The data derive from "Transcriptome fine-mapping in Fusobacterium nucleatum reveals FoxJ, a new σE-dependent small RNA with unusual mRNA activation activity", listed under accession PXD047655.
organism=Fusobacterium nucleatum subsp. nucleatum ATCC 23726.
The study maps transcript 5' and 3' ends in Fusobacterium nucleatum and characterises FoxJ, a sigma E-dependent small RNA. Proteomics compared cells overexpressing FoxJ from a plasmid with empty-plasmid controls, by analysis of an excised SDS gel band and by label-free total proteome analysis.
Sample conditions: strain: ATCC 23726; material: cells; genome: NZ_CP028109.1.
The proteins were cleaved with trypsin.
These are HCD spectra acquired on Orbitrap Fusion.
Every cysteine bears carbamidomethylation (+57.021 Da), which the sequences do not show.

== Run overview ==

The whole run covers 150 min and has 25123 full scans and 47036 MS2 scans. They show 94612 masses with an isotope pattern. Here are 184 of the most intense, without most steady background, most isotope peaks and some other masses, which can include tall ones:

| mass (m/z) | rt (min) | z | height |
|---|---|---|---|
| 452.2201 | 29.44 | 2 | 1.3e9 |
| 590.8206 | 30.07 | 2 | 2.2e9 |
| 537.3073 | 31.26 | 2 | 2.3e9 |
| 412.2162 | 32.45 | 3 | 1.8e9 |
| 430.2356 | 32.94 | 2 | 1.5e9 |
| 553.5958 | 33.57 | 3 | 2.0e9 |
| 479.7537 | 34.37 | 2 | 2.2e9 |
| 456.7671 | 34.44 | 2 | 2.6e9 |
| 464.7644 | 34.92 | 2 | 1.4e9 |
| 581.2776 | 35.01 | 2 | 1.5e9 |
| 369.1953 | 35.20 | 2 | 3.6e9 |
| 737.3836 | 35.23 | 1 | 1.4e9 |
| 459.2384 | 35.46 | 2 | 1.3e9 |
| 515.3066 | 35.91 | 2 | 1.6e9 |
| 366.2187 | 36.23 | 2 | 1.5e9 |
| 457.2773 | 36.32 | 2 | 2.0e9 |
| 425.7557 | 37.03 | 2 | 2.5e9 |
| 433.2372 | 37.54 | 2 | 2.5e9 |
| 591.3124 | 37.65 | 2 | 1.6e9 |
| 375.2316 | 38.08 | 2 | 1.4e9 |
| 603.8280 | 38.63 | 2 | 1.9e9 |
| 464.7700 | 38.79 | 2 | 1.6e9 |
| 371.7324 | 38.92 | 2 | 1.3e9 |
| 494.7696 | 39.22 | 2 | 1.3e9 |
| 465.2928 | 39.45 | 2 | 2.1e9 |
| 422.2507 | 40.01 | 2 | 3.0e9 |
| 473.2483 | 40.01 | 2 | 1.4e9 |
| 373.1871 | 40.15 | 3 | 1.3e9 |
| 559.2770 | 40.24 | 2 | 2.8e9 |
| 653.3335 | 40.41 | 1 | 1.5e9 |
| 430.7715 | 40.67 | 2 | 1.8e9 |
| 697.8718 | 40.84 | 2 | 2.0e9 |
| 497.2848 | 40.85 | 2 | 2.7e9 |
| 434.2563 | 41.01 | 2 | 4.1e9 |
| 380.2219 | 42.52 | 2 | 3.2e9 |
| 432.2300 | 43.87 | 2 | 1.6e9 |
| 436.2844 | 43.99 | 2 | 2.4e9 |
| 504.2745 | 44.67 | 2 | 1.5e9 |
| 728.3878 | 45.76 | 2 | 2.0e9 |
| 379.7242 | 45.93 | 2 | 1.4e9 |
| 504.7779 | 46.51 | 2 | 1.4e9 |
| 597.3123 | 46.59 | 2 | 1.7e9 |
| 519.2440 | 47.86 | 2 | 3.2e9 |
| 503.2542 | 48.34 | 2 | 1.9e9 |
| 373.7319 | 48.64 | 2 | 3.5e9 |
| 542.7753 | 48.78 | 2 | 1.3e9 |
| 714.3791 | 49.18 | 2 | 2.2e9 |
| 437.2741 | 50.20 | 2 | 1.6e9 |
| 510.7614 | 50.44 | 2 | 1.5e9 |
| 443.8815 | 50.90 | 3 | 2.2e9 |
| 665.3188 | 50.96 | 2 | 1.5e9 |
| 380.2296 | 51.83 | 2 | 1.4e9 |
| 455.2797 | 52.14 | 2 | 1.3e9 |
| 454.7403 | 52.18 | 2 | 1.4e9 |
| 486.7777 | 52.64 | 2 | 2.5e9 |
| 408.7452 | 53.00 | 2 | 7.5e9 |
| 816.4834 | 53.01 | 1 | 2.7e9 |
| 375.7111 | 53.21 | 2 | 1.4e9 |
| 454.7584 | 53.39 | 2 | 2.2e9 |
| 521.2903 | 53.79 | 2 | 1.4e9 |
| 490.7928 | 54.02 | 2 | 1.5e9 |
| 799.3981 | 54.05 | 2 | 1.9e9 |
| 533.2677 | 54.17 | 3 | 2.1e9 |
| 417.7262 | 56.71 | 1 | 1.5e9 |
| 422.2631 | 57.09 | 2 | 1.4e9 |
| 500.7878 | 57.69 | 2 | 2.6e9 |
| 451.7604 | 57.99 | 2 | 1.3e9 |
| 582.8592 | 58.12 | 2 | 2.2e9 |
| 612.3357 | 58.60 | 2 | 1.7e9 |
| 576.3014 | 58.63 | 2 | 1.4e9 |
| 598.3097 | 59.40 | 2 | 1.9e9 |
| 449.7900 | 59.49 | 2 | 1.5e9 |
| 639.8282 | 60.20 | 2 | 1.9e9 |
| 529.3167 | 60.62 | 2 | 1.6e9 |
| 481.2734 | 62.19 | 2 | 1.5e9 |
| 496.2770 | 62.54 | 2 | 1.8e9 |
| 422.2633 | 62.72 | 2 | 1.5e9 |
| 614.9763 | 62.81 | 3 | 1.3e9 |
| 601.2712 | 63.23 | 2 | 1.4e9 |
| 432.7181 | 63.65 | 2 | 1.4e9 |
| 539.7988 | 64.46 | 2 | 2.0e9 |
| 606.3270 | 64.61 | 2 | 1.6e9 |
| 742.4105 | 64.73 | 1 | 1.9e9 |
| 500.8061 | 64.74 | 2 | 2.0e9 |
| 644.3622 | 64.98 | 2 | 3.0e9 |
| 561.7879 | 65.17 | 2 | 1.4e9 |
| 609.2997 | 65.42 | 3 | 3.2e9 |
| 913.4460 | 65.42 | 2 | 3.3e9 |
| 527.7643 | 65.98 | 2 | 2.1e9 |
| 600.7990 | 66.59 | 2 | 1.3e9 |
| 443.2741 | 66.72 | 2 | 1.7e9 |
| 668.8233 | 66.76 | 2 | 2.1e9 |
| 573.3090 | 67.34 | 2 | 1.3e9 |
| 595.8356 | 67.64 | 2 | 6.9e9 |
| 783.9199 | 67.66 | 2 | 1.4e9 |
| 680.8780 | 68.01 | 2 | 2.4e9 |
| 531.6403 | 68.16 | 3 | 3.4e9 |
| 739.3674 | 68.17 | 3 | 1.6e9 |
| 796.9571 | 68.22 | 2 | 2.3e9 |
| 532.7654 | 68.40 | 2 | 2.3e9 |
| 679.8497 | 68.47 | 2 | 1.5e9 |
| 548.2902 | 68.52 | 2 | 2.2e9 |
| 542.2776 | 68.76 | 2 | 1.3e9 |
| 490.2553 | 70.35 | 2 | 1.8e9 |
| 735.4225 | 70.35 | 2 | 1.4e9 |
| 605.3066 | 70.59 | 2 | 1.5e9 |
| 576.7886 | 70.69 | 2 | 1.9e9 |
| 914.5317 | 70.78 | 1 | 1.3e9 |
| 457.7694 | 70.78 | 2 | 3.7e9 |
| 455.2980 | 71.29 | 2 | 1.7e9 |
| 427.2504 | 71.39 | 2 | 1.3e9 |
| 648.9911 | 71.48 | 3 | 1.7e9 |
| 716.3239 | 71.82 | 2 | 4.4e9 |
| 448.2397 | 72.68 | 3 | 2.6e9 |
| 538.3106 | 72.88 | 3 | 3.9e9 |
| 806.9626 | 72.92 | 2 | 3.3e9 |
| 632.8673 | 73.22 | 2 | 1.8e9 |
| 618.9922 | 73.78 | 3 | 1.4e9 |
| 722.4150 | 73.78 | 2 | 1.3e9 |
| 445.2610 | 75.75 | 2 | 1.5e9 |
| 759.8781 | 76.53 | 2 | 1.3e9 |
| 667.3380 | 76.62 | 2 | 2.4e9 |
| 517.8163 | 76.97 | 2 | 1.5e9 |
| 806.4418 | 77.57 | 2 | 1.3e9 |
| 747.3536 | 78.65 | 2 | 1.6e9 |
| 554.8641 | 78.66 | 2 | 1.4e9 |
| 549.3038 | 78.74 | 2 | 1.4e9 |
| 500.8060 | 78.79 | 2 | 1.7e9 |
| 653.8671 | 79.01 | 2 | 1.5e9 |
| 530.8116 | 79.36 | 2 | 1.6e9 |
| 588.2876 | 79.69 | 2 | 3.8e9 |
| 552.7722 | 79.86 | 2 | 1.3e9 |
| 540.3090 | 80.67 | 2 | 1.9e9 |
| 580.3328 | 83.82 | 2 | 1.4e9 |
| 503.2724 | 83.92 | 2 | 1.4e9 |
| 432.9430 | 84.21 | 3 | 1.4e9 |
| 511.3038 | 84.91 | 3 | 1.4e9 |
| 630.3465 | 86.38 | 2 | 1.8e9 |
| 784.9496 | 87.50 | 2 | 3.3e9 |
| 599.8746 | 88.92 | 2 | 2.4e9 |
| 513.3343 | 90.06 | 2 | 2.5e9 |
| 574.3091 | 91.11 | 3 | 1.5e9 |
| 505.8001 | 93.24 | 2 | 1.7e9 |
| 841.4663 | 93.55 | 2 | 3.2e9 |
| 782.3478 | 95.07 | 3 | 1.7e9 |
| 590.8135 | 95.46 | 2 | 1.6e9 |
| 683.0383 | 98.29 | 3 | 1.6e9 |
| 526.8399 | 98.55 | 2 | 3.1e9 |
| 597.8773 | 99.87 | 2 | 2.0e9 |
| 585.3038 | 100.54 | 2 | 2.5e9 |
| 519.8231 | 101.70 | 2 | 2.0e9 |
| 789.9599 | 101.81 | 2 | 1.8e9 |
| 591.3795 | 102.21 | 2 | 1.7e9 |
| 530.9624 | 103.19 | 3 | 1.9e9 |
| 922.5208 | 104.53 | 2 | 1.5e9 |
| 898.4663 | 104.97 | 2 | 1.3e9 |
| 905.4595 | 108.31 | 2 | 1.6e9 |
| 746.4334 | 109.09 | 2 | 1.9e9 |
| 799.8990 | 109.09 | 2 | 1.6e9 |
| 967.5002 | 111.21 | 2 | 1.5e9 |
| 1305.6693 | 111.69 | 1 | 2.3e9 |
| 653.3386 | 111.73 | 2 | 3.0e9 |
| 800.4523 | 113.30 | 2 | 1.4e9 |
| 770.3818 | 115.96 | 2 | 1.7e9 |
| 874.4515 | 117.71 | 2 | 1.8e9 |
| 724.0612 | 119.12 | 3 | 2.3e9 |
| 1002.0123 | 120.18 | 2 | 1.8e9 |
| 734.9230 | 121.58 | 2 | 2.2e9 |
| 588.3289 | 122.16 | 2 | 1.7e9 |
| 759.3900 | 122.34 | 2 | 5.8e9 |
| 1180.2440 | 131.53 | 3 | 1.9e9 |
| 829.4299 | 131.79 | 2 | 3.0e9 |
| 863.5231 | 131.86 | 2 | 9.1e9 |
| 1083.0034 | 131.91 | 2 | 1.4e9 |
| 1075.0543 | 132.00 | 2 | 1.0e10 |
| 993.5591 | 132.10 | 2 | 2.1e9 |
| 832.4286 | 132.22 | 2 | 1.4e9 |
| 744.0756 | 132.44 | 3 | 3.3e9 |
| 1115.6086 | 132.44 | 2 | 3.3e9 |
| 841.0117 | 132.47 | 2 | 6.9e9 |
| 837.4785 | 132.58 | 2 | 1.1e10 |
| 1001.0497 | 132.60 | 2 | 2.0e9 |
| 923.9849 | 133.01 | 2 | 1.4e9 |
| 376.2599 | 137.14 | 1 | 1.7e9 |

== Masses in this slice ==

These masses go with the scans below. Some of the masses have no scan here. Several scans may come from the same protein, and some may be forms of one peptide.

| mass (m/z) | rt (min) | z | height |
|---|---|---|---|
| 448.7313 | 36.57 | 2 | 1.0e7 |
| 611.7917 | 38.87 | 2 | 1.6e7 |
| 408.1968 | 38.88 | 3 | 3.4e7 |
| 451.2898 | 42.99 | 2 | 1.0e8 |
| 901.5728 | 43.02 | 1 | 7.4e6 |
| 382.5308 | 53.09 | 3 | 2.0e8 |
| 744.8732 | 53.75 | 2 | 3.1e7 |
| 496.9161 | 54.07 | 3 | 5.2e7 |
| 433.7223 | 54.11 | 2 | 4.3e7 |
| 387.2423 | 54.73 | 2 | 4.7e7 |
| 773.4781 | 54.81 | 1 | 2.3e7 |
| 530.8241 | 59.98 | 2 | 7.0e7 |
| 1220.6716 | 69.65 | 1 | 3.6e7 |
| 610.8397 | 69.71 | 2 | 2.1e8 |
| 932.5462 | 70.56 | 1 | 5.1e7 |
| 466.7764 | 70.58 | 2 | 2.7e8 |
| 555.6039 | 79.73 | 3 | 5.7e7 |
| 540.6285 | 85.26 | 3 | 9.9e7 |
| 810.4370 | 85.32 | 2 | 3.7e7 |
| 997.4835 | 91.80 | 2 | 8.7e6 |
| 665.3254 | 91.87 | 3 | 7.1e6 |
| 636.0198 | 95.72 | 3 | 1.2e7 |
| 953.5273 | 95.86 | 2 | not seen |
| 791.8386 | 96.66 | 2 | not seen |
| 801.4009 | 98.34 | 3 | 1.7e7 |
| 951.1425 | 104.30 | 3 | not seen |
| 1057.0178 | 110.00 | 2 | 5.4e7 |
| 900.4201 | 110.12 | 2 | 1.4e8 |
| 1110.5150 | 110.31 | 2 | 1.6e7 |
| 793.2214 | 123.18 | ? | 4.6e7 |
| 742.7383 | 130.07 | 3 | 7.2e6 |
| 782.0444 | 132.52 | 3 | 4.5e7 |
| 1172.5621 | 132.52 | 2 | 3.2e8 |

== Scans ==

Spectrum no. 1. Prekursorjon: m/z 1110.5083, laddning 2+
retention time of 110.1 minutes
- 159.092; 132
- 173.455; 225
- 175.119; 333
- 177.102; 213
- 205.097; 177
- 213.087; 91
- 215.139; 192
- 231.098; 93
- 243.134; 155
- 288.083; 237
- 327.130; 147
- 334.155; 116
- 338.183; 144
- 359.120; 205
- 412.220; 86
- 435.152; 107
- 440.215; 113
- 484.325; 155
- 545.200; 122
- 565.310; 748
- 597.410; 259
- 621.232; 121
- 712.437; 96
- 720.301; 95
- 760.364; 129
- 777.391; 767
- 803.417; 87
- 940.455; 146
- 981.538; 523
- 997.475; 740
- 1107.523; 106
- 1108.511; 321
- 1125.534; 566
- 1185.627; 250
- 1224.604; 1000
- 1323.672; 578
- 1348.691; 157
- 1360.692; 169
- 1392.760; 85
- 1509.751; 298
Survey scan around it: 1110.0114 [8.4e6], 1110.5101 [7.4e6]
Plausible peptides: unknown

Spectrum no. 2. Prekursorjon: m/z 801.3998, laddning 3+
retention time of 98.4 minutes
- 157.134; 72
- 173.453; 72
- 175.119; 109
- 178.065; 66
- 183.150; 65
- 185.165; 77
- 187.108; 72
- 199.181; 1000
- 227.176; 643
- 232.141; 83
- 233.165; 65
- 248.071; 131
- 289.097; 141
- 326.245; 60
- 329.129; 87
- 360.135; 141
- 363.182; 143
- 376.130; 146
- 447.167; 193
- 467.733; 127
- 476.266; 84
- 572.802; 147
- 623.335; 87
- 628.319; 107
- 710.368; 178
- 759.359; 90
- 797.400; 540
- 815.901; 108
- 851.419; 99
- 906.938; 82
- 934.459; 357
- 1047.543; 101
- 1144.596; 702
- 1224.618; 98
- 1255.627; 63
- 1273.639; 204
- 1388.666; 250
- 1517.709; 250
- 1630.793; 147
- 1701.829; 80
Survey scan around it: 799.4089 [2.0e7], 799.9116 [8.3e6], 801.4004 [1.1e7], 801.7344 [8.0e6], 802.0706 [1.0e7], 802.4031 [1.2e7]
Plausible peptides:
1) LIVSCQALEDEPLHSSFIMGR (99%)
Marked peaks: 175.119 (y1) | 232.141 (y2) | 363.182 (y3) | 476.266 (y4) | 623.335 (y5) | 710.368 (y6) | 797.400 (y7) | 934.459 (y8) | 467.733 (y8 2+) | 1047.543 (y9) | 1144.596 (y10) | 572.802 (y10 2+) | 1273.639 (y11) | 1388.666 (y12) | 1517.709 (y13) | 759.359 (y13 2+) | 1630.793 (y14) | 815.901 (y14 2+) | 1701.829 (y15) | 851.419 (y15 2+) | 227.176 (b2) | 326.245 (b3) | 1255.627 (y11-H2O) | 628.319 (y11-H2O 2+) | 906.938 (y16-NH3 2+) | 199.181 (a2) | 187.108 (int(VS)) | 248.071 (int(SC)) | 289.097 (int(CQ)) | 360.135 (int(CQA)) | 376.130 (int(SCQ)) | 447.167 (int(SCQA))

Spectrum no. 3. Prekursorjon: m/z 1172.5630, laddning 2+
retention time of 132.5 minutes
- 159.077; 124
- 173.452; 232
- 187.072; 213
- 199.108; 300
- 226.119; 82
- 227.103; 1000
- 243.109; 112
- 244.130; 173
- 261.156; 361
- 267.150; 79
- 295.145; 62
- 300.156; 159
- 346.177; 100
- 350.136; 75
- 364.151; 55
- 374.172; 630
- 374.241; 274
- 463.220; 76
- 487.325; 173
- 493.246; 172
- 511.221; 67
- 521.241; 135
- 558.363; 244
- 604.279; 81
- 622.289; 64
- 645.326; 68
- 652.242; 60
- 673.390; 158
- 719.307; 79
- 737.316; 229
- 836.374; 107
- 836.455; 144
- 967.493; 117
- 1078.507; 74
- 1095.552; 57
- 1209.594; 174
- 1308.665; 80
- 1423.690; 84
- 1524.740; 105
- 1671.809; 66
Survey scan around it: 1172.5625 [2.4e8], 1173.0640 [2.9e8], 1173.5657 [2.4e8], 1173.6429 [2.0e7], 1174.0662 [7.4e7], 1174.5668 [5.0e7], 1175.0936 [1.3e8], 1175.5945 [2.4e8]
Plausible peptides:
1) DALPEFFTDVNQMYDALLNK (99%)
Marked peaks: 261.156 (y2) | 374.241 (y3) | 487.325 (y4) | 558.363 (y5) | 673.390 (y6) | 836.455 (y7) | 967.493 (y8) | 1095.552 (y9) | 1209.594 (y10) | 1308.665 (y11) | 1423.690 (y12) | 1524.740 (y13) | 1671.809 (y14) | 187.072 (b2) | 300.156 (b3) | 244.130 (y2-NH3) | 159.077 (a2) | 199.108 (int(PE-CO)) | 227.103 (int(PE)) | 243.109 (int(NQ)) | 267.150 (int(FF-CO)) | 295.145 (int(FF)) | 350.136 (int(YDA)) | 364.151 (int(FTD)) | 374.172 (int(PEF)) | 463.220 (int(FTDV)) | 511.221 (int(FFTD)) | 521.241 (int(PEFF)) | 622.289 (int(PEFFT)) | 737.316 (int(PEFFTD))

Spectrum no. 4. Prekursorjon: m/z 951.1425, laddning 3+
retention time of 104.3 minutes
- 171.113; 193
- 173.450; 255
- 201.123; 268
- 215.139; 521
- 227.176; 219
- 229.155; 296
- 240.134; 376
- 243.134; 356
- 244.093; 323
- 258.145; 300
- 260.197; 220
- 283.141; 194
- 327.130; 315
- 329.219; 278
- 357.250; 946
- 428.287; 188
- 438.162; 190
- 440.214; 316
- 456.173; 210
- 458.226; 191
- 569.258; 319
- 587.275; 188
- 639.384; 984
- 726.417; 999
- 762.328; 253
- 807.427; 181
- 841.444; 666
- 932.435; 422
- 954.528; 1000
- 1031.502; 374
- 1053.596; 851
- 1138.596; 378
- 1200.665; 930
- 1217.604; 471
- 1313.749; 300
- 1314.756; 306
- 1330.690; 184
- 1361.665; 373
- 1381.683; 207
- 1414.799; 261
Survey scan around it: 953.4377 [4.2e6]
Plausible peptides: not identified

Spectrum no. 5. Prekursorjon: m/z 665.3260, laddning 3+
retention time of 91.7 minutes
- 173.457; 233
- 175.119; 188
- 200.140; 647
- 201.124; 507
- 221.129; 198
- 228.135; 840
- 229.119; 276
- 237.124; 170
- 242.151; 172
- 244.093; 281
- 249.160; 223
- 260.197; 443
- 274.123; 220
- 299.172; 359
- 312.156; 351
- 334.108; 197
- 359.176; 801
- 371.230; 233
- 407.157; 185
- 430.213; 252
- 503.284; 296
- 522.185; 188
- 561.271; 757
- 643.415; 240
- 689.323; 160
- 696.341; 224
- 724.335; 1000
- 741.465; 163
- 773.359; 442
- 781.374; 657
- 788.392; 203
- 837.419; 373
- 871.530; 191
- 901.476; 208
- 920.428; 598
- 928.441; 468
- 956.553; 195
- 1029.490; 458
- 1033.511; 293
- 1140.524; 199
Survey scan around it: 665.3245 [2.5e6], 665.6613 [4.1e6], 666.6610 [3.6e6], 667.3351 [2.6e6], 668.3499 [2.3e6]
Plausible peptides:
1) KSDMVYLQTFDYNELK (99%)
Marked peaks: 260.197 (y2) | 503.284 (y4) | 781.374 (y6) | 928.441 (y7) | 1029.490 (y8) | 561.271 (b5) | 724.335 (b6) | 837.419 (b7) | 371.230 (y3-H2O) | 1140.524 (y9-NH3) | 696.341 (a6) | 334.108 (int(SDM)) | 407.157 (int(YNE)) | 522.185 (int(DYNE))

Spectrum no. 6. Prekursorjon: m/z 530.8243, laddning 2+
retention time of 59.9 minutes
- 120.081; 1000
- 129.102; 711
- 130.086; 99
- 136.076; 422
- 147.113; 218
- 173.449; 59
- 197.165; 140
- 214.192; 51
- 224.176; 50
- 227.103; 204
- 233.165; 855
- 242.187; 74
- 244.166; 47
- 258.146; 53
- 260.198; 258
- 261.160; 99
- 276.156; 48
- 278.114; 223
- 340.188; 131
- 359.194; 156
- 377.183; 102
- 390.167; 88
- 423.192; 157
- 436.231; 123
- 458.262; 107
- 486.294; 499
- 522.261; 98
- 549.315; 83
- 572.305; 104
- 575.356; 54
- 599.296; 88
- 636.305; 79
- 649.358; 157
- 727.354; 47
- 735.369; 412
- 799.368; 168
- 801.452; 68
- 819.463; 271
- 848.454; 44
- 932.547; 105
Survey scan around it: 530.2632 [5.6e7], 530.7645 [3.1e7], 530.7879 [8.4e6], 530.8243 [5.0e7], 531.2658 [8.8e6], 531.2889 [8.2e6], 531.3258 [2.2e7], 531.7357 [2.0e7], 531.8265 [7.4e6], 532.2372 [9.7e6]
Plausible peptides:
1) KIGIYPEIK (99%)
Marked peaks: 147.113 (y1) | 260.198 (y2) | 486.294 (y4) | 649.358 (y5) | 819.463 (y7) | 932.547 (y8) | 242.187 (b2) | 575.356 (b5) | 801.452 (b7) | 129.102 (y1-H2O) | 130.086 (y1-NH3) | 458.262 (y8-NH3 2+) | 224.176 (b2-H2O) | 214.192 (a2) | 340.188 (int(PEI)) | 390.167 (int(YPE)) | 136.076 (Imm-Y)
Probable co-eluting peptide: FIYNVM(+15.99)EK/2 at m/z 530.26, with 261.160 (b2) | 276.156 (y2) | 423.192 (y3) | 522.261 (y4) | 636.305 (y5) | 799.368 (y6)

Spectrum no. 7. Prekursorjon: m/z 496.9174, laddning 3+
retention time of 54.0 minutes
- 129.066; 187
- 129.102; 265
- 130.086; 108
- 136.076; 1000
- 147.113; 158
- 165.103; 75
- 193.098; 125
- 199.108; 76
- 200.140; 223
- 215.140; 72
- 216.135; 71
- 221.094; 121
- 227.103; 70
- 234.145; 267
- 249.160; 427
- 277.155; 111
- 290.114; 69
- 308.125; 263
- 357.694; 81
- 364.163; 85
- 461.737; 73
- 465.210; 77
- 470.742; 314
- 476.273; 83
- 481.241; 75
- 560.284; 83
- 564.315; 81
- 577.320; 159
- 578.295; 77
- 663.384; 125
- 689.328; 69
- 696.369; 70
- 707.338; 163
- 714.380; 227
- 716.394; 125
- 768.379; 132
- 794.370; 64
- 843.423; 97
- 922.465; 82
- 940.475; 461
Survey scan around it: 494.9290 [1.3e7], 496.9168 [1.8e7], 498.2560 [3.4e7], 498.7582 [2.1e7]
Plausible peptides:
1) GASGYLPEHTLESK (99%)
Marked peaks: 147.113 (y1) | 234.145 (y2) | 476.273 (y4) | 577.320 (y5) | 714.380 (y6) | 357.694 (y6 2+) | 843.423 (y7) | 940.475 (y8) | 470.742 (y8 2+) | 129.066 (b2) | 129.102 (y1-H2O) | 130.086 (y1-NH3) | 216.135 (y2-H2O) | 696.369 (y6-H2O) | 922.465 (y8-H2O) | 461.737 (y8-H2O 2+) | 193.098 (int(GY-CO)) | 199.108 (int(PE-CO)) | 215.140 (int(TL)) | 221.094 (int(GY)) | 227.103 (int(PE)) | 249.160 (int(YL-CO)) | 277.155 (int(YL)) | 290.114 (int(SGY-H2O)) | 308.125 (int(SGY)) | 364.163 (int(PEH)) | 465.210 (int(PEHT)) | 481.241 (int(EHTL)) | 578.295 (int(PEHTL)) | 707.338 (int(PEHTLE)) | 136.076 (Imm-Y)

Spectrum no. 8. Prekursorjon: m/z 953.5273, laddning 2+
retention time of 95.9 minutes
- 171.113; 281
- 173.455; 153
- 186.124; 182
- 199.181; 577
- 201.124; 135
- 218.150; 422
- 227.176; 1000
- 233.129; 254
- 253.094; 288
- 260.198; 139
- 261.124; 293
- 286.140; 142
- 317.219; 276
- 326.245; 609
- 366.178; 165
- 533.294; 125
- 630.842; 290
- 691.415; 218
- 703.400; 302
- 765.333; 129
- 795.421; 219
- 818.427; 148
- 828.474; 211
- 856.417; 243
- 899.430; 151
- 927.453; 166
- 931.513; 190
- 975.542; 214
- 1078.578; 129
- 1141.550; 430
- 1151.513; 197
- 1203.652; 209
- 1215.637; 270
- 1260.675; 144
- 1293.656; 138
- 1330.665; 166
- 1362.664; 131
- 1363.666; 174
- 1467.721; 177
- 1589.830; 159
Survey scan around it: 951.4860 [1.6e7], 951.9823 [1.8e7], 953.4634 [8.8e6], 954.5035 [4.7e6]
Plausible peptides:
1) LIVIHDHFLDGLTDVAK (99%)
Marked peaks: 218.150 (y2) | 317.219 (y3) | 533.294 (y5) | 703.400 (y7) | 818.427 (y8) | 931.513 (y9) | 1078.578 (y10) | 1215.637 (y11) | 1330.665 (y12) | 1467.721 (y13) | 227.176 (b2) | 326.245 (b3) | 691.415 (b6) | 828.474 (b7) | 975.542 (b8) | 1203.652 (b10) | 1260.675 (b11) | 630.842 (b11 2+) | 1589.830 (b14) | 795.421 (b14 2+) | 201.124 (y2-NH3) | 199.181 (a2) | 171.113 (int(GL)) | 253.094 (int(HD)) | 286.140 (int(LDG)) | 366.178 (int(IHD))

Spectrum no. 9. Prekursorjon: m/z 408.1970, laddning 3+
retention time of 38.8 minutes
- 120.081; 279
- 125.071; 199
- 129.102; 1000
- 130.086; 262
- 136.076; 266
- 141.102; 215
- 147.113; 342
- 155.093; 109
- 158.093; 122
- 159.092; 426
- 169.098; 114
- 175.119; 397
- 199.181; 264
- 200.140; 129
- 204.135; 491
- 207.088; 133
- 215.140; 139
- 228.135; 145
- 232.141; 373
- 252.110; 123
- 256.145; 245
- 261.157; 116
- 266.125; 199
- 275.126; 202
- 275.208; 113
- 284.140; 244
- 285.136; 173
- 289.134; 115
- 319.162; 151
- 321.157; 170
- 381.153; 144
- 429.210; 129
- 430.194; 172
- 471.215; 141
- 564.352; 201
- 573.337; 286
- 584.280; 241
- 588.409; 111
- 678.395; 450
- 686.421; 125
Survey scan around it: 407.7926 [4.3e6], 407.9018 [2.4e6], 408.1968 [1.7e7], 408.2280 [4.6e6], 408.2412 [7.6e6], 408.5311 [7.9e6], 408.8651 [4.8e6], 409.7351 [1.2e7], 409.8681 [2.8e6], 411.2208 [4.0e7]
Plausible peptides:
1) APWFHHQN(+0.98)GK (99%)
Marked peaks: 147.113 (y1) | 204.135 (y2) | 319.162 (y3) | 584.280 (y5) | 169.098 (b2) | 129.102 (y1-H2O) | 130.086 (y1-NH3) | 429.210 (y4-H2O) | 430.194 (y4-NH3) | 141.102 (a2) | 381.153 (int(HQN(+0.98))) | 471.215 (int(WFH)) | 120.081 (Imm-F) | 159.092 (Imm-W)

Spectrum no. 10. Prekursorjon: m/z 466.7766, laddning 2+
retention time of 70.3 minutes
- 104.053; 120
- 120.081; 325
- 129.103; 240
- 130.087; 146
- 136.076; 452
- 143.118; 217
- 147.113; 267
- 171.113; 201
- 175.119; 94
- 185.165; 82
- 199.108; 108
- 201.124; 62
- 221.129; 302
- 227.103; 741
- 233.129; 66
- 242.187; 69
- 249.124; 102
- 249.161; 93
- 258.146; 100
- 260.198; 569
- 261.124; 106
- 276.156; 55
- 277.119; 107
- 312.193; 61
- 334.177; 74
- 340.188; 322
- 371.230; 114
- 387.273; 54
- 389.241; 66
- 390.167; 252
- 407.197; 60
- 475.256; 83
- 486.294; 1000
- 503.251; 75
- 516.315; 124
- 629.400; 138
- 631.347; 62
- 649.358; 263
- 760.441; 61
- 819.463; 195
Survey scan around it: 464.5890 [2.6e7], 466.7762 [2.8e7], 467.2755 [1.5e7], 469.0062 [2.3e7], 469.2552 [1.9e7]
Against scan 6, this peptide measures about 128.10 Da lighter. Recurring here: scan 6's y1, y2, y4, y5 and y7.
Plausible peptides:
1) IGIYPEIK (99%)
Marked peaks: 147.113 (y1) | 260.198 (y2) | 389.241 (y3) | 486.294 (y4) | 649.358 (y5) | 819.463 (y7) | 171.113 (b2) | 129.103 (y1-H2O) | 130.087 (y1-NH3) | 242.187 (y2-H2O) | 371.230 (y3-H2O) | 631.347 (y5-H2O) | 143.118 (a2) | 199.108 (int(PE-CO)) | 227.103 (int(PE)) | 233.129 (int(YP-CO)) | 261.124 (int(YP)) | 334.177 (int(GIY)) | 340.188 (int(PEI)) | 390.167 (int(YPE)) | 503.251 (int(IYPE)) | 136.076 (Imm-Y)

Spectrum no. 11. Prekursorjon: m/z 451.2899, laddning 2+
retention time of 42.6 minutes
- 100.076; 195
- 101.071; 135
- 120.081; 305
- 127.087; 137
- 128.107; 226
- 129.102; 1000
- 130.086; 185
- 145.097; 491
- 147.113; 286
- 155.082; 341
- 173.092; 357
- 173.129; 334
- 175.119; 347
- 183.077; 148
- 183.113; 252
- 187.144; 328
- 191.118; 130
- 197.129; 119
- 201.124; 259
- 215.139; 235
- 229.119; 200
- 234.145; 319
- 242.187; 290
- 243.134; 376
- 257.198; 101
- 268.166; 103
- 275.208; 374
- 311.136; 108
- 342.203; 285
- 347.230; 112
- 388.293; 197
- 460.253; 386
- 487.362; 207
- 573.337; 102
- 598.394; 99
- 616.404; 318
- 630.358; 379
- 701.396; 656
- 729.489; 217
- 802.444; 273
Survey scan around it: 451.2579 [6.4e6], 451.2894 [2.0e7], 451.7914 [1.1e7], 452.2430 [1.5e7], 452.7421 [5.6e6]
Plausible peptides:
1) ATLEVLKK (99%)
Marked peaks: 147.113 (y1) | 275.208 (y2) | 388.293 (y3) | 487.362 (y4) | 616.404 (y5) | 729.489 (y6) | 173.092 (b2) | 129.102 (y1-H2O) | 130.086 (y1-NH3) | 257.198 (y2-H2O) | 598.394 (y5-H2O) | 155.082 (b2-H2O) | 268.166 (b3-H2O) | 145.097 (a2) | 342.203 (int(LEV))

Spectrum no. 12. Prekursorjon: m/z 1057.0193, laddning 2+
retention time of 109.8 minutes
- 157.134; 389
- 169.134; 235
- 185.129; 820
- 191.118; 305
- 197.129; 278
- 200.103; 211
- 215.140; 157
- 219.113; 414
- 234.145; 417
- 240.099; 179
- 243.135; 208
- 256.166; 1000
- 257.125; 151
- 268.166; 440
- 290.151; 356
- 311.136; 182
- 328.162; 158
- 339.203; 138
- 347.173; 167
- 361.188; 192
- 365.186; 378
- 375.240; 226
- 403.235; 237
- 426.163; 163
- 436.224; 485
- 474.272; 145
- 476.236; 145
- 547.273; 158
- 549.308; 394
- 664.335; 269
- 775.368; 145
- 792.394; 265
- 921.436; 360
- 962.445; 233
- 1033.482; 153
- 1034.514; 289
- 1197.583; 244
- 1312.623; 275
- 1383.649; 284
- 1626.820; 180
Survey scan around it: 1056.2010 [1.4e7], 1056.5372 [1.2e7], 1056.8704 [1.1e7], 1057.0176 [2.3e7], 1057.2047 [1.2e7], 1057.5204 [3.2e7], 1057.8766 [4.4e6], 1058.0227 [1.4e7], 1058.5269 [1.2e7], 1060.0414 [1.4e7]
Plausible peptides:
1) ALAFAQQADYLEQDLAMSK (99%)
Marked peaks: 234.145 (y2) | 365.186 (y3) | 436.224 (y4) | 549.308 (y5) | 664.335 (y6) | 792.394 (y7) | 921.436 (y8) | 1034.514 (y9) | 1197.583 (y10) | 1312.623 (y11) | 1383.649 (y12) | 185.129 (b2) | 256.166 (b3) | 403.235 (b4) | 474.272 (b5) | 347.173 (y3-H2O) | 775.368 (y7-NH3) | 157.134 (a2) | 375.240 (a4) | 191.118 (int(AF-CO)) | 200.103 (int(AQ)) | 219.113 (int(AF)) | 257.125 (int(QQ)) | 290.151 (int(AFA)) | 328.162 (int(AQQ))
Probable co-eluting peptide: ELVSALEEHFGVTAAAPVAVAAAGGATEAAEEK/3 at m/z 1056.20, with 243.135 (b2) | 476.236 (y4) | 547.273 (y5) | 962.445 (y10) | 1033.482 (y11)

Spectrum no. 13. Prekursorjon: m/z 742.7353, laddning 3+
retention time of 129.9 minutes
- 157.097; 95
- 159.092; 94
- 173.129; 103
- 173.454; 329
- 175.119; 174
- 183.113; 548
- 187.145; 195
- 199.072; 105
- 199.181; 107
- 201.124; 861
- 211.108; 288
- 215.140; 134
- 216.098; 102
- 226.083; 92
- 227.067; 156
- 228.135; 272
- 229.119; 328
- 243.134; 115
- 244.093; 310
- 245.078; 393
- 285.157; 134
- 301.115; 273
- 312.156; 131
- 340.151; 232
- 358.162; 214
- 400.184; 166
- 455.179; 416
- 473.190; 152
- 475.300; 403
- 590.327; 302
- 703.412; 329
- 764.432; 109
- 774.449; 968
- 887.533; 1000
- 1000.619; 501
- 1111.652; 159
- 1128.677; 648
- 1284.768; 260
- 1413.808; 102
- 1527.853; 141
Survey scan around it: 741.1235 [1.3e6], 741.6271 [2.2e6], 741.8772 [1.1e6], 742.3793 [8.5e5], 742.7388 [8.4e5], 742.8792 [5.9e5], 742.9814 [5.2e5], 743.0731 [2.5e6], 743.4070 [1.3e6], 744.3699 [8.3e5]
Plausible peptides:
1) EVEDLINEGVQIIAIDATKR (99%)
Marked peaks: 175.119 (y1) | 475.300 (y4) | 590.327 (y5) | 703.412 (y6) | 774.449 (y7) | 887.533 (y8) | 1000.619 (y9) | 1128.677 (y10) | 1284.768 (y12) | 1413.808 (y13) | 1527.853 (y14) | 764.432 (y14 2+) | 229.119 (b2) | 358.162 (b3) | 473.190 (b4) | 1111.652 (y10-NH3) | 211.108 (b2-H2O) | 340.151 (b3-H2O) | 455.179 (b4-H2O) | 201.124 (a2) | 157.097 (int(GV)) | 216.098 (int(NE-CO)) | 226.083 (int(NE-H2O)) | 227.067 (int(ED-H2O)) | 228.135 (int(IN)) | 244.093 (int(NE)) | 245.078 (int(ED)) | 285.157 (int(GVQ)) | 301.115 (int(NEG)) | 400.184 (int(NEGV))

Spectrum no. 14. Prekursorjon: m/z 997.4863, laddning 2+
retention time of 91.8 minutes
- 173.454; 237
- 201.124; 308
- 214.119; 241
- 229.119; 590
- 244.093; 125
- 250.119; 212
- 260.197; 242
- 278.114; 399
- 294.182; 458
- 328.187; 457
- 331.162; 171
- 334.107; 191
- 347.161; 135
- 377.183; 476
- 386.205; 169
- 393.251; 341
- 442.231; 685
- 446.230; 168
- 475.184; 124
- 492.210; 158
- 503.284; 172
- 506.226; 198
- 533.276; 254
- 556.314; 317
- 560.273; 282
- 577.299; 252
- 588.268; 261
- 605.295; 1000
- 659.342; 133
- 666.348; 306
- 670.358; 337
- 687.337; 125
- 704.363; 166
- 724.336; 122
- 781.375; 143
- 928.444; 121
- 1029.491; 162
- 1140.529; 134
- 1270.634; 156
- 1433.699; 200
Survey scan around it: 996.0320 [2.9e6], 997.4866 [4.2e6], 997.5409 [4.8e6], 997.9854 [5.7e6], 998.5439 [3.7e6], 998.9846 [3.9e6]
Same neutral mass as scan 5, in a different charge state and at about the same time. Shared peaks include that scan's b6, y2, y4, y6, y7 and y8.
Plausible peptides:
1) KSDMVYLQTFDYNELK (99%)
Marked peaks: 260.197 (y2) | 503.284 (y4) | 666.348 (y5) | 781.375 (y6) | 928.444 (y7) | 1029.491 (y8) | 1270.634 (y10) | 1433.699 (y11) | 331.162 (b3) | 724.336 (b6) | 1140.529 (y9-NH3)

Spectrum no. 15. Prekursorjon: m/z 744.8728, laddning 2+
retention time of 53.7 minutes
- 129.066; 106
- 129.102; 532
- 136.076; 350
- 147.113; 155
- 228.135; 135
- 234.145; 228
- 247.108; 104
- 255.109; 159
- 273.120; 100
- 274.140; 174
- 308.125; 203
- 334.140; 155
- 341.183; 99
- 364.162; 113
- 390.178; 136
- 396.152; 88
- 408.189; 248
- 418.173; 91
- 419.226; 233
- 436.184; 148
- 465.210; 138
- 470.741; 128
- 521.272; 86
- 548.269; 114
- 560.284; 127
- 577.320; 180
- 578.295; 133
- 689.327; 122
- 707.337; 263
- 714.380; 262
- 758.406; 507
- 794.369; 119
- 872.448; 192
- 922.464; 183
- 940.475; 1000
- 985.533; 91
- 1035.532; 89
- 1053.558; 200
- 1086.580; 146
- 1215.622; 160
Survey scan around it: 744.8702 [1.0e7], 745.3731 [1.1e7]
The same neutral mass as scan 7, at another charge and at about the same time. Recurring here: that scan's b2, y1, y2, y5, y6, y8 and y8 2+.
Plausible peptides:
1) GASGYLPEHTLESK (99%)
Marked peaks: 147.113 (y1) | 234.145 (y2) | 577.320 (y5) | 714.380 (y6) | 940.475 (y8) | 470.741 (y8 2+) | 1053.558 (y9) | 129.066 (b2) | 273.120 (b4) | 436.184 (b5) | 129.102 (y1-H2O) | 922.464 (y8-H2O) | 255.109 (b4-H2O) | 418.173 (b5-H2O) | 408.189 (a5) | 308.125 (int(SGY)) | 364.162 (int(PEH)) | 465.210 (int(PEHT)) | 578.295 (int(PEHTL)) | 707.337 (int(PEHTLE)) | 136.076 (Imm-Y)

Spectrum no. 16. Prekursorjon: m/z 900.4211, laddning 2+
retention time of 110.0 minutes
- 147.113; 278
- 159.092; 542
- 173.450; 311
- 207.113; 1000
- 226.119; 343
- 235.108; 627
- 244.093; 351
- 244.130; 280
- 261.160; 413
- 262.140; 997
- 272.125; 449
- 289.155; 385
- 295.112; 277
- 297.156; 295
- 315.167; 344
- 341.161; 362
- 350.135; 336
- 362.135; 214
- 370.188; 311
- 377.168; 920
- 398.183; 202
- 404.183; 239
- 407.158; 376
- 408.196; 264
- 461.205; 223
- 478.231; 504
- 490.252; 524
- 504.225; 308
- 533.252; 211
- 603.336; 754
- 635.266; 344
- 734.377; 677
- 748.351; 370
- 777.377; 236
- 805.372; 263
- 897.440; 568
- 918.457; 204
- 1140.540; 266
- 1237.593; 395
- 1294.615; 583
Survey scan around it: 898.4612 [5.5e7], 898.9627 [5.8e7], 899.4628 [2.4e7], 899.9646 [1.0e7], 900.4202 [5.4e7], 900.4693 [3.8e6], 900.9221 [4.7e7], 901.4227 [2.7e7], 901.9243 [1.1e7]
Plausible peptides:
1) YADGVGPGWYMLIDDK (99%)
Marked peaks: 147.113 (y1) | 262.140 (y2) | 377.168 (y3) | 490.252 (y4) | 603.336 (y5) | 734.377 (y6) | 897.440 (y7) | 1140.540 (y9) | 1237.593 (y10) | 1294.615 (y11) | 235.108 (b2) | 350.135 (b3) | 407.158 (b4) | 244.130 (y2-H2O) | 207.113 (a2) | 244.093 (int(ADG)) | 272.125 (int(DGV)) | 295.112 (int(YM)) | 341.161 (int(PGW)) | 398.183 (int(GPGW)) | 408.196 (int(YML)) | 504.225 (int(PGWY)) | 635.266 (int(PGWYM)) | 748.351 (int(PGWYML)) | 159.092 (Imm-W)

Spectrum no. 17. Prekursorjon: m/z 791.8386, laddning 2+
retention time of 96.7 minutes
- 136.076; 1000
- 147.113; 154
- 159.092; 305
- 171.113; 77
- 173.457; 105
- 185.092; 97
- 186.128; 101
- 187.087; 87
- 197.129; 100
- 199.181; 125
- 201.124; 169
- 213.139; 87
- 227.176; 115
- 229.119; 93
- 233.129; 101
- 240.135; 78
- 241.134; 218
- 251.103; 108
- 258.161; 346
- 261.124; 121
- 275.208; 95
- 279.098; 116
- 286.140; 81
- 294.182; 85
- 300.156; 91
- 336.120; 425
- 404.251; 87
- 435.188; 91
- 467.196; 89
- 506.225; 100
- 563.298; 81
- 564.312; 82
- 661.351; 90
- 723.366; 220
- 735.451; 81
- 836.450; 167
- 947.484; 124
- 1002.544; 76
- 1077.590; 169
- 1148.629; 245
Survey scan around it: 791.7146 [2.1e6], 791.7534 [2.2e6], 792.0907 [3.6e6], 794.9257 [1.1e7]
Plausible peptides:
1) WVNYDYDWM(+15.99)FK (60%)
Marked peaks: 147.113 (y1) | 294.182 (y2) | 563.298 (y4-CH4SO) | 258.161 (a2) | 136.076 (Imm-Y) | 159.092 (Imm-W)
Probable co-eluting peptide: DGYVALQLGFDEKK/2 at m/z 791.91, with 275.208 (y2) | 336.120 (b3) | 404.251 (y3) | 435.188 (b4) | 506.225 (b5) | 723.366 (y6) | 836.450 (y7) | 1077.590 (y9) | 1148.629 (y10)

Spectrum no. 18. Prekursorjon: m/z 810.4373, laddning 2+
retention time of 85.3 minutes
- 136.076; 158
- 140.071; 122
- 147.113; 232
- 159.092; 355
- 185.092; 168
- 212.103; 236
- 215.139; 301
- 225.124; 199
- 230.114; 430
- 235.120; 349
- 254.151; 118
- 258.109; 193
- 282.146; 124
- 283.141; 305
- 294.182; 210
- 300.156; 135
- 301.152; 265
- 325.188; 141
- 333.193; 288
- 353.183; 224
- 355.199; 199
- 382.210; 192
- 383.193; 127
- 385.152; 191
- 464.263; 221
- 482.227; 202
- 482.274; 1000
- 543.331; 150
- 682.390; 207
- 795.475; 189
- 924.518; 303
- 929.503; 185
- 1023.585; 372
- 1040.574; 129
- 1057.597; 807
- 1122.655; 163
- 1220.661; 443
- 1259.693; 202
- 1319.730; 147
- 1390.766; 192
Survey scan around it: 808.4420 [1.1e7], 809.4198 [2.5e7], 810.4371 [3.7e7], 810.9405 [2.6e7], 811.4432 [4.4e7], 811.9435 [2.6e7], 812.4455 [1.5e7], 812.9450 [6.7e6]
Plausible peptides:
1) QTAVYPNRFPLWK (99%)
Marked peaks: 147.113 (y1) | 333.193 (y2) | 543.331 (y4) | 1057.597 (y8) | 1220.661 (y9) | 1319.730 (y10) | 1390.766 (y11) | 230.114 (b2) | 301.152 (b3) | 1040.574 (y8-NH3) | 212.103 (b2-H2O) | 283.141 (b3-H2O) | 382.210 (b4-H2O) | 383.193 (b4-NH3) | 136.076 (Imm-Y) | 159.092 (Imm-W)

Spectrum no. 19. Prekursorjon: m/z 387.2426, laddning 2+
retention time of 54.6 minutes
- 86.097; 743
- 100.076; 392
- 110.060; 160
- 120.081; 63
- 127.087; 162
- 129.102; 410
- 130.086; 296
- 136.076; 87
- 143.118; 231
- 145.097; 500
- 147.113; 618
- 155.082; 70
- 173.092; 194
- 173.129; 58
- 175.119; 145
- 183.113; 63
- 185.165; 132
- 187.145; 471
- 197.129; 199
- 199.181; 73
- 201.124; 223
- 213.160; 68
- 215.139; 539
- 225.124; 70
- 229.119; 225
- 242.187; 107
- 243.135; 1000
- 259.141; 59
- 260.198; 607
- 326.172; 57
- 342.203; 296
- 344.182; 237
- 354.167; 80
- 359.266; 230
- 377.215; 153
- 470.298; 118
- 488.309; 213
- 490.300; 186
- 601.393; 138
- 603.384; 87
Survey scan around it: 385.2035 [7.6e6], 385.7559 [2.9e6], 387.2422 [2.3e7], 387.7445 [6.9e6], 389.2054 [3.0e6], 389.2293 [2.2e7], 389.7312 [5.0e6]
Relative to scan 11, this peptide measures about 128.09 Da lighter. The peaks in common include that scan's b2 and y1. Shifted by that mass: scan 11's y3 to 260.198 (y2 here), y4 to 359.266 (y3 here), y5 to 488.309 (y4 here), y6 to 601.393 (y5 here).
Plausible peptides:
1) ATLEVLK (99%)
Marked peaks: 147.113 (y1) | 260.198 (y2) | 359.266 (y3) | 488.309 (y4) | 601.393 (y5) | 173.092 (b2) | 129.102 (y1-H2O) | 130.086 (y1-NH3) | 242.187 (y2-H2O) | 470.298 (y4-H2O) | 155.082 (b2-H2O) | 145.097 (a2) | 326.172 (int(TLE-H2O)) | 342.203 (int(LEV)) | 344.182 (int(TLE)) | 86.097 (Imm-L/I)

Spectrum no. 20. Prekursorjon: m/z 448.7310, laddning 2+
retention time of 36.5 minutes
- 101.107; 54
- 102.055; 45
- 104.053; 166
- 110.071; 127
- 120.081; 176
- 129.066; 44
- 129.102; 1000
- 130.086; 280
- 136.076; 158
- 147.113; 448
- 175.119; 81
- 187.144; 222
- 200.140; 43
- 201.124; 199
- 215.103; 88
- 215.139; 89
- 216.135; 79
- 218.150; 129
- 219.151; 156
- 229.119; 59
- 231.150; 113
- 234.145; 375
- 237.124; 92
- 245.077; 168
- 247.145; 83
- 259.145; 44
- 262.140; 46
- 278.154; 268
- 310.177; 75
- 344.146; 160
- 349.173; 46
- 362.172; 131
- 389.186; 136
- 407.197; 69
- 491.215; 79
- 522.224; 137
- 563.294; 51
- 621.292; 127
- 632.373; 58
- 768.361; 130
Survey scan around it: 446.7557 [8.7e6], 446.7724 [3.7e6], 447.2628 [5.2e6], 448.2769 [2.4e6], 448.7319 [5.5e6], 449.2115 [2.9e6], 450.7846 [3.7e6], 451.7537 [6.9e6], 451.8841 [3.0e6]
Plausible peptides:
1) KFVDEMK (99%)
Marked peaks: 147.113 (y1) | 278.154 (y2) | 407.197 (y3) | 522.224 (y4) | 621.292 (y5) | 768.361 (y6) | 129.102 (y1-H2O) | 130.086 (y1-NH3) | 389.186 (y3-H2O) | 259.145 (b2-NH3) | 237.124 (b4-NH3 2+) | 101.107 (a1) | 344.146 (int(VDE)) | 362.172 (int(FVD)) | 491.215 (int(FVDE)) | 102.055 (Imm-E) | 104.053 (Imm-M) | 120.081 (Imm-F)

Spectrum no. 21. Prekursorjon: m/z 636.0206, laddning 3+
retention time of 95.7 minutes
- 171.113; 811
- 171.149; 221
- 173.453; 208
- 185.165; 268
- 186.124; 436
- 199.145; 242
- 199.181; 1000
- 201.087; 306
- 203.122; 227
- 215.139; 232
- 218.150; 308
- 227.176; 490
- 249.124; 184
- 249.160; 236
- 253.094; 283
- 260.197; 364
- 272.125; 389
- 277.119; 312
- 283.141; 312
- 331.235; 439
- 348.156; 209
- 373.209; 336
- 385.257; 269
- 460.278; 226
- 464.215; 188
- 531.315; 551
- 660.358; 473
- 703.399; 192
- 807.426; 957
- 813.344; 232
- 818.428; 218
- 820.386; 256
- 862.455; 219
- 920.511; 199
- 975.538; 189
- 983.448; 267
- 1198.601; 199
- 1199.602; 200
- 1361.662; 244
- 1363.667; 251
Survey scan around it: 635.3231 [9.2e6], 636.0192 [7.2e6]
The same neutral mass as scan 8, in a different charge state and at about the same time. Shared peaks include scan 8's b2, b8, y2, y7 and y8.
Plausible peptides:
1) LIVIHDHFLDGLTDVAK (90%)
Marked peaks: 218.150 (y2) | 703.399 (y7) | 818.428 (y8) | 227.176 (b2) | 975.538 (b8) | 199.181 (a2)

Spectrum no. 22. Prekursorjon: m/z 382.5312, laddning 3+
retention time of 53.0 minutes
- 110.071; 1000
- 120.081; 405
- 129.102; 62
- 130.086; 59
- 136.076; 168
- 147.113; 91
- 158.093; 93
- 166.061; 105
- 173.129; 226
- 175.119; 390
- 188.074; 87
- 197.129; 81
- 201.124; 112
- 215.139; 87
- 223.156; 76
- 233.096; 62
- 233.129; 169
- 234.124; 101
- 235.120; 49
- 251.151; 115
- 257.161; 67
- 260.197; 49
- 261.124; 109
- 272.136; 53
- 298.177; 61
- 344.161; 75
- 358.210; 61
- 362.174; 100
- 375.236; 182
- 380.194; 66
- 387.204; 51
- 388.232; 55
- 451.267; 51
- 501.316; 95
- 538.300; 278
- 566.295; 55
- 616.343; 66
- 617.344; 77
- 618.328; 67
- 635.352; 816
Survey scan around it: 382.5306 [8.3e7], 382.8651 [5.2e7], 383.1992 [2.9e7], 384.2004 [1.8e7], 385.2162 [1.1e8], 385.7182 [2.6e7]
Plausible peptides:
1) MELHPYTVR (99%)
Marked peaks: 175.119 (y1) | 375.236 (y3) | 538.300 (y4) | 635.352 (y5) | 158.093 (y1-NH3) | 257.161 (y2-NH3) | 358.210 (y3-NH3) | 617.344 (y5-H2O) | 618.328 (y5-NH3) | 233.096 (a2) | 173.129 (int(TV-CO)) | 201.124 (int(TV)) | 223.156 (int(LH-CO)) | 233.129 (int(PY-CO)) | 235.120 (int(HP)) | 251.151 (int(LH)) | 261.124 (int(PY)) | 380.194 (int(ELH)) | 110.071 (Imm-H) | 136.076 (Imm-Y)

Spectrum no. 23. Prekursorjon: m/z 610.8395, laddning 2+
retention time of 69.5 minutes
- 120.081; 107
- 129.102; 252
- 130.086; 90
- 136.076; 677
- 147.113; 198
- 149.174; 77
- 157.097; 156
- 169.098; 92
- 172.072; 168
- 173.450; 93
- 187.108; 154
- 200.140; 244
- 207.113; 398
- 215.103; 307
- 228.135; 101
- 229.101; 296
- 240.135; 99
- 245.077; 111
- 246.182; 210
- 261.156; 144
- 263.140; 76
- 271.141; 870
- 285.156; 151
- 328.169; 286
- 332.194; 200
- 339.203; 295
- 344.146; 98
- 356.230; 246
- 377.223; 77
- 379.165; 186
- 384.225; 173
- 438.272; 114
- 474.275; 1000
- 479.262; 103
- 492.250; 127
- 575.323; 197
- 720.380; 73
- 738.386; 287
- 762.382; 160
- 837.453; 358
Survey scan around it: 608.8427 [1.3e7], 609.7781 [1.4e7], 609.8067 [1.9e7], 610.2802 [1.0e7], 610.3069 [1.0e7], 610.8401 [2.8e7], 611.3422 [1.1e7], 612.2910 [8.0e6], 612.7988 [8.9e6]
Plausible peptides:
1) VGNIVYTPMVK (99%)
Marked peaks: 147.113 (y1) | 246.182 (y2) | 377.223 (y3) | 474.275 (y4) | 575.323 (y5) | 738.386 (y6) | 837.453 (y7) | 157.097 (b2) | 271.141 (b3) | 384.225 (b4) | 130.086 (y1-NH3) | 720.380 (y6-H2O) | 129.102 (a2) | 356.230 (a4) | 172.072 (int(GN)) | 200.140 (int(NI-CO)) | 228.135 (int(NI)) | 229.101 (int(PM)) | 263.140 (int(VY)) | 285.156 (int(GNI)) | 328.169 (int(PMV)) | 136.076 (Imm-Y)

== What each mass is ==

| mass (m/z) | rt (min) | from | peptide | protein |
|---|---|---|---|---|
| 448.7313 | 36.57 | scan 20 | KFVDEMK | nanE |
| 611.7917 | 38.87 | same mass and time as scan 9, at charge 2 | APWFHHQN(+0.98)GK | glpQ |
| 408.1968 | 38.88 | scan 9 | APWFHHQN(+0.98)GK | glpQ |
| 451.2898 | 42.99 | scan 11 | ATLEVLKK | glpQ |
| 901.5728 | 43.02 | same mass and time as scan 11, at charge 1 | ATLEVLKK | glpQ |
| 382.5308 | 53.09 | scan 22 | MELHPYTVR | glpQ |
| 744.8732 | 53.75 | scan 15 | GASGYLPEHTLESK | glpQ |
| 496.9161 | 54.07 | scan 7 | GASGYLPEHTLESK | glpQ |
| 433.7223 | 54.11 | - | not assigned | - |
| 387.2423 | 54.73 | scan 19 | ATLEVLK | glpQ |
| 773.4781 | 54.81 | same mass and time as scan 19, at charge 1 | ATLEVLK | glpQ |
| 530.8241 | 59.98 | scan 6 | KIGIYPEIK | glpQ |
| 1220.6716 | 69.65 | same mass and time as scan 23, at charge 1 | VGNIVYTPMVK | glpQ |
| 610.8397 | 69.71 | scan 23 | VGNIVYTPMVK | glpQ |
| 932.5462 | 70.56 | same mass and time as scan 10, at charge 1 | IGIYPEIK | glpQ |
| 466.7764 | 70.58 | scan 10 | IGIYPEIK | glpQ |
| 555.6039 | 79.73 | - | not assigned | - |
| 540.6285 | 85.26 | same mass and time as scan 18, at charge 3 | QTAVYPNRFPLWK | glpQ |
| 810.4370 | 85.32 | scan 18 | QTAVYPNRFPLWK | glpQ |
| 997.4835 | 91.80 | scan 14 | KSDMVYLQTFDYNELK | glpQ |
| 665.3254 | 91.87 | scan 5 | KSDMVYLQTFDYNELK | glpQ |
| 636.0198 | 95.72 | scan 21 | LIVIHDHFLDGLTDVAK | glpQ |
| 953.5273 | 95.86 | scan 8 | LIVIHDHFLDGLTDVAK | glpQ |
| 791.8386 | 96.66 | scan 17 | WVNYDYDWM(+15.99)FK (uncertain) | glpQ, if the peptide is right |
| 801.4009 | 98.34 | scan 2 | LIVSCQALEDEPLHSSFIMGR | nanE |
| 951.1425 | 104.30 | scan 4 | not assigned | - |
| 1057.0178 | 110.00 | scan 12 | ALAFAQQADYLEQDLAMSK | glpQ |
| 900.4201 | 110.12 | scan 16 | YADGVGPGWYMLIDDK | glpQ |
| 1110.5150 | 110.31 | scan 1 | not assigned | - |
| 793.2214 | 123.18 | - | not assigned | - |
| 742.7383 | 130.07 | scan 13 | EVEDLINEGVQIIAIDATKR | nanE |
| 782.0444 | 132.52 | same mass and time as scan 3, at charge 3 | DALPEFFTDVNQMYDALLNK | glpQ |
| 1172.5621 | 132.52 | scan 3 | DALPEFFTDVNQMYDALLNK | glpQ |

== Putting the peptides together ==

- Scans 2, 13 and 20: 3 peptides of Putative N-acetylmannosamine-6-phosphate 2-epimerase (nanE, Q8RDN5). These scans cover residues 12-32, 85-104 and 218-224 of its 224 residues.
- Scans 3, 5, 6, 7, 8, 9, 10, 11, 12, 14, 15, 16, 18, 19, 21, 22 and 23: 14 peptides of glycerophosphodiester phosphodiesterase (glpQ, D5REY0). These scans cover residues 32-64, 68-84, 122-134, 159-177, 182-189, 195-210, 267-282, 286-296, 303-311 and 313-332 of its 357 residues. Scan 17 may belong here too.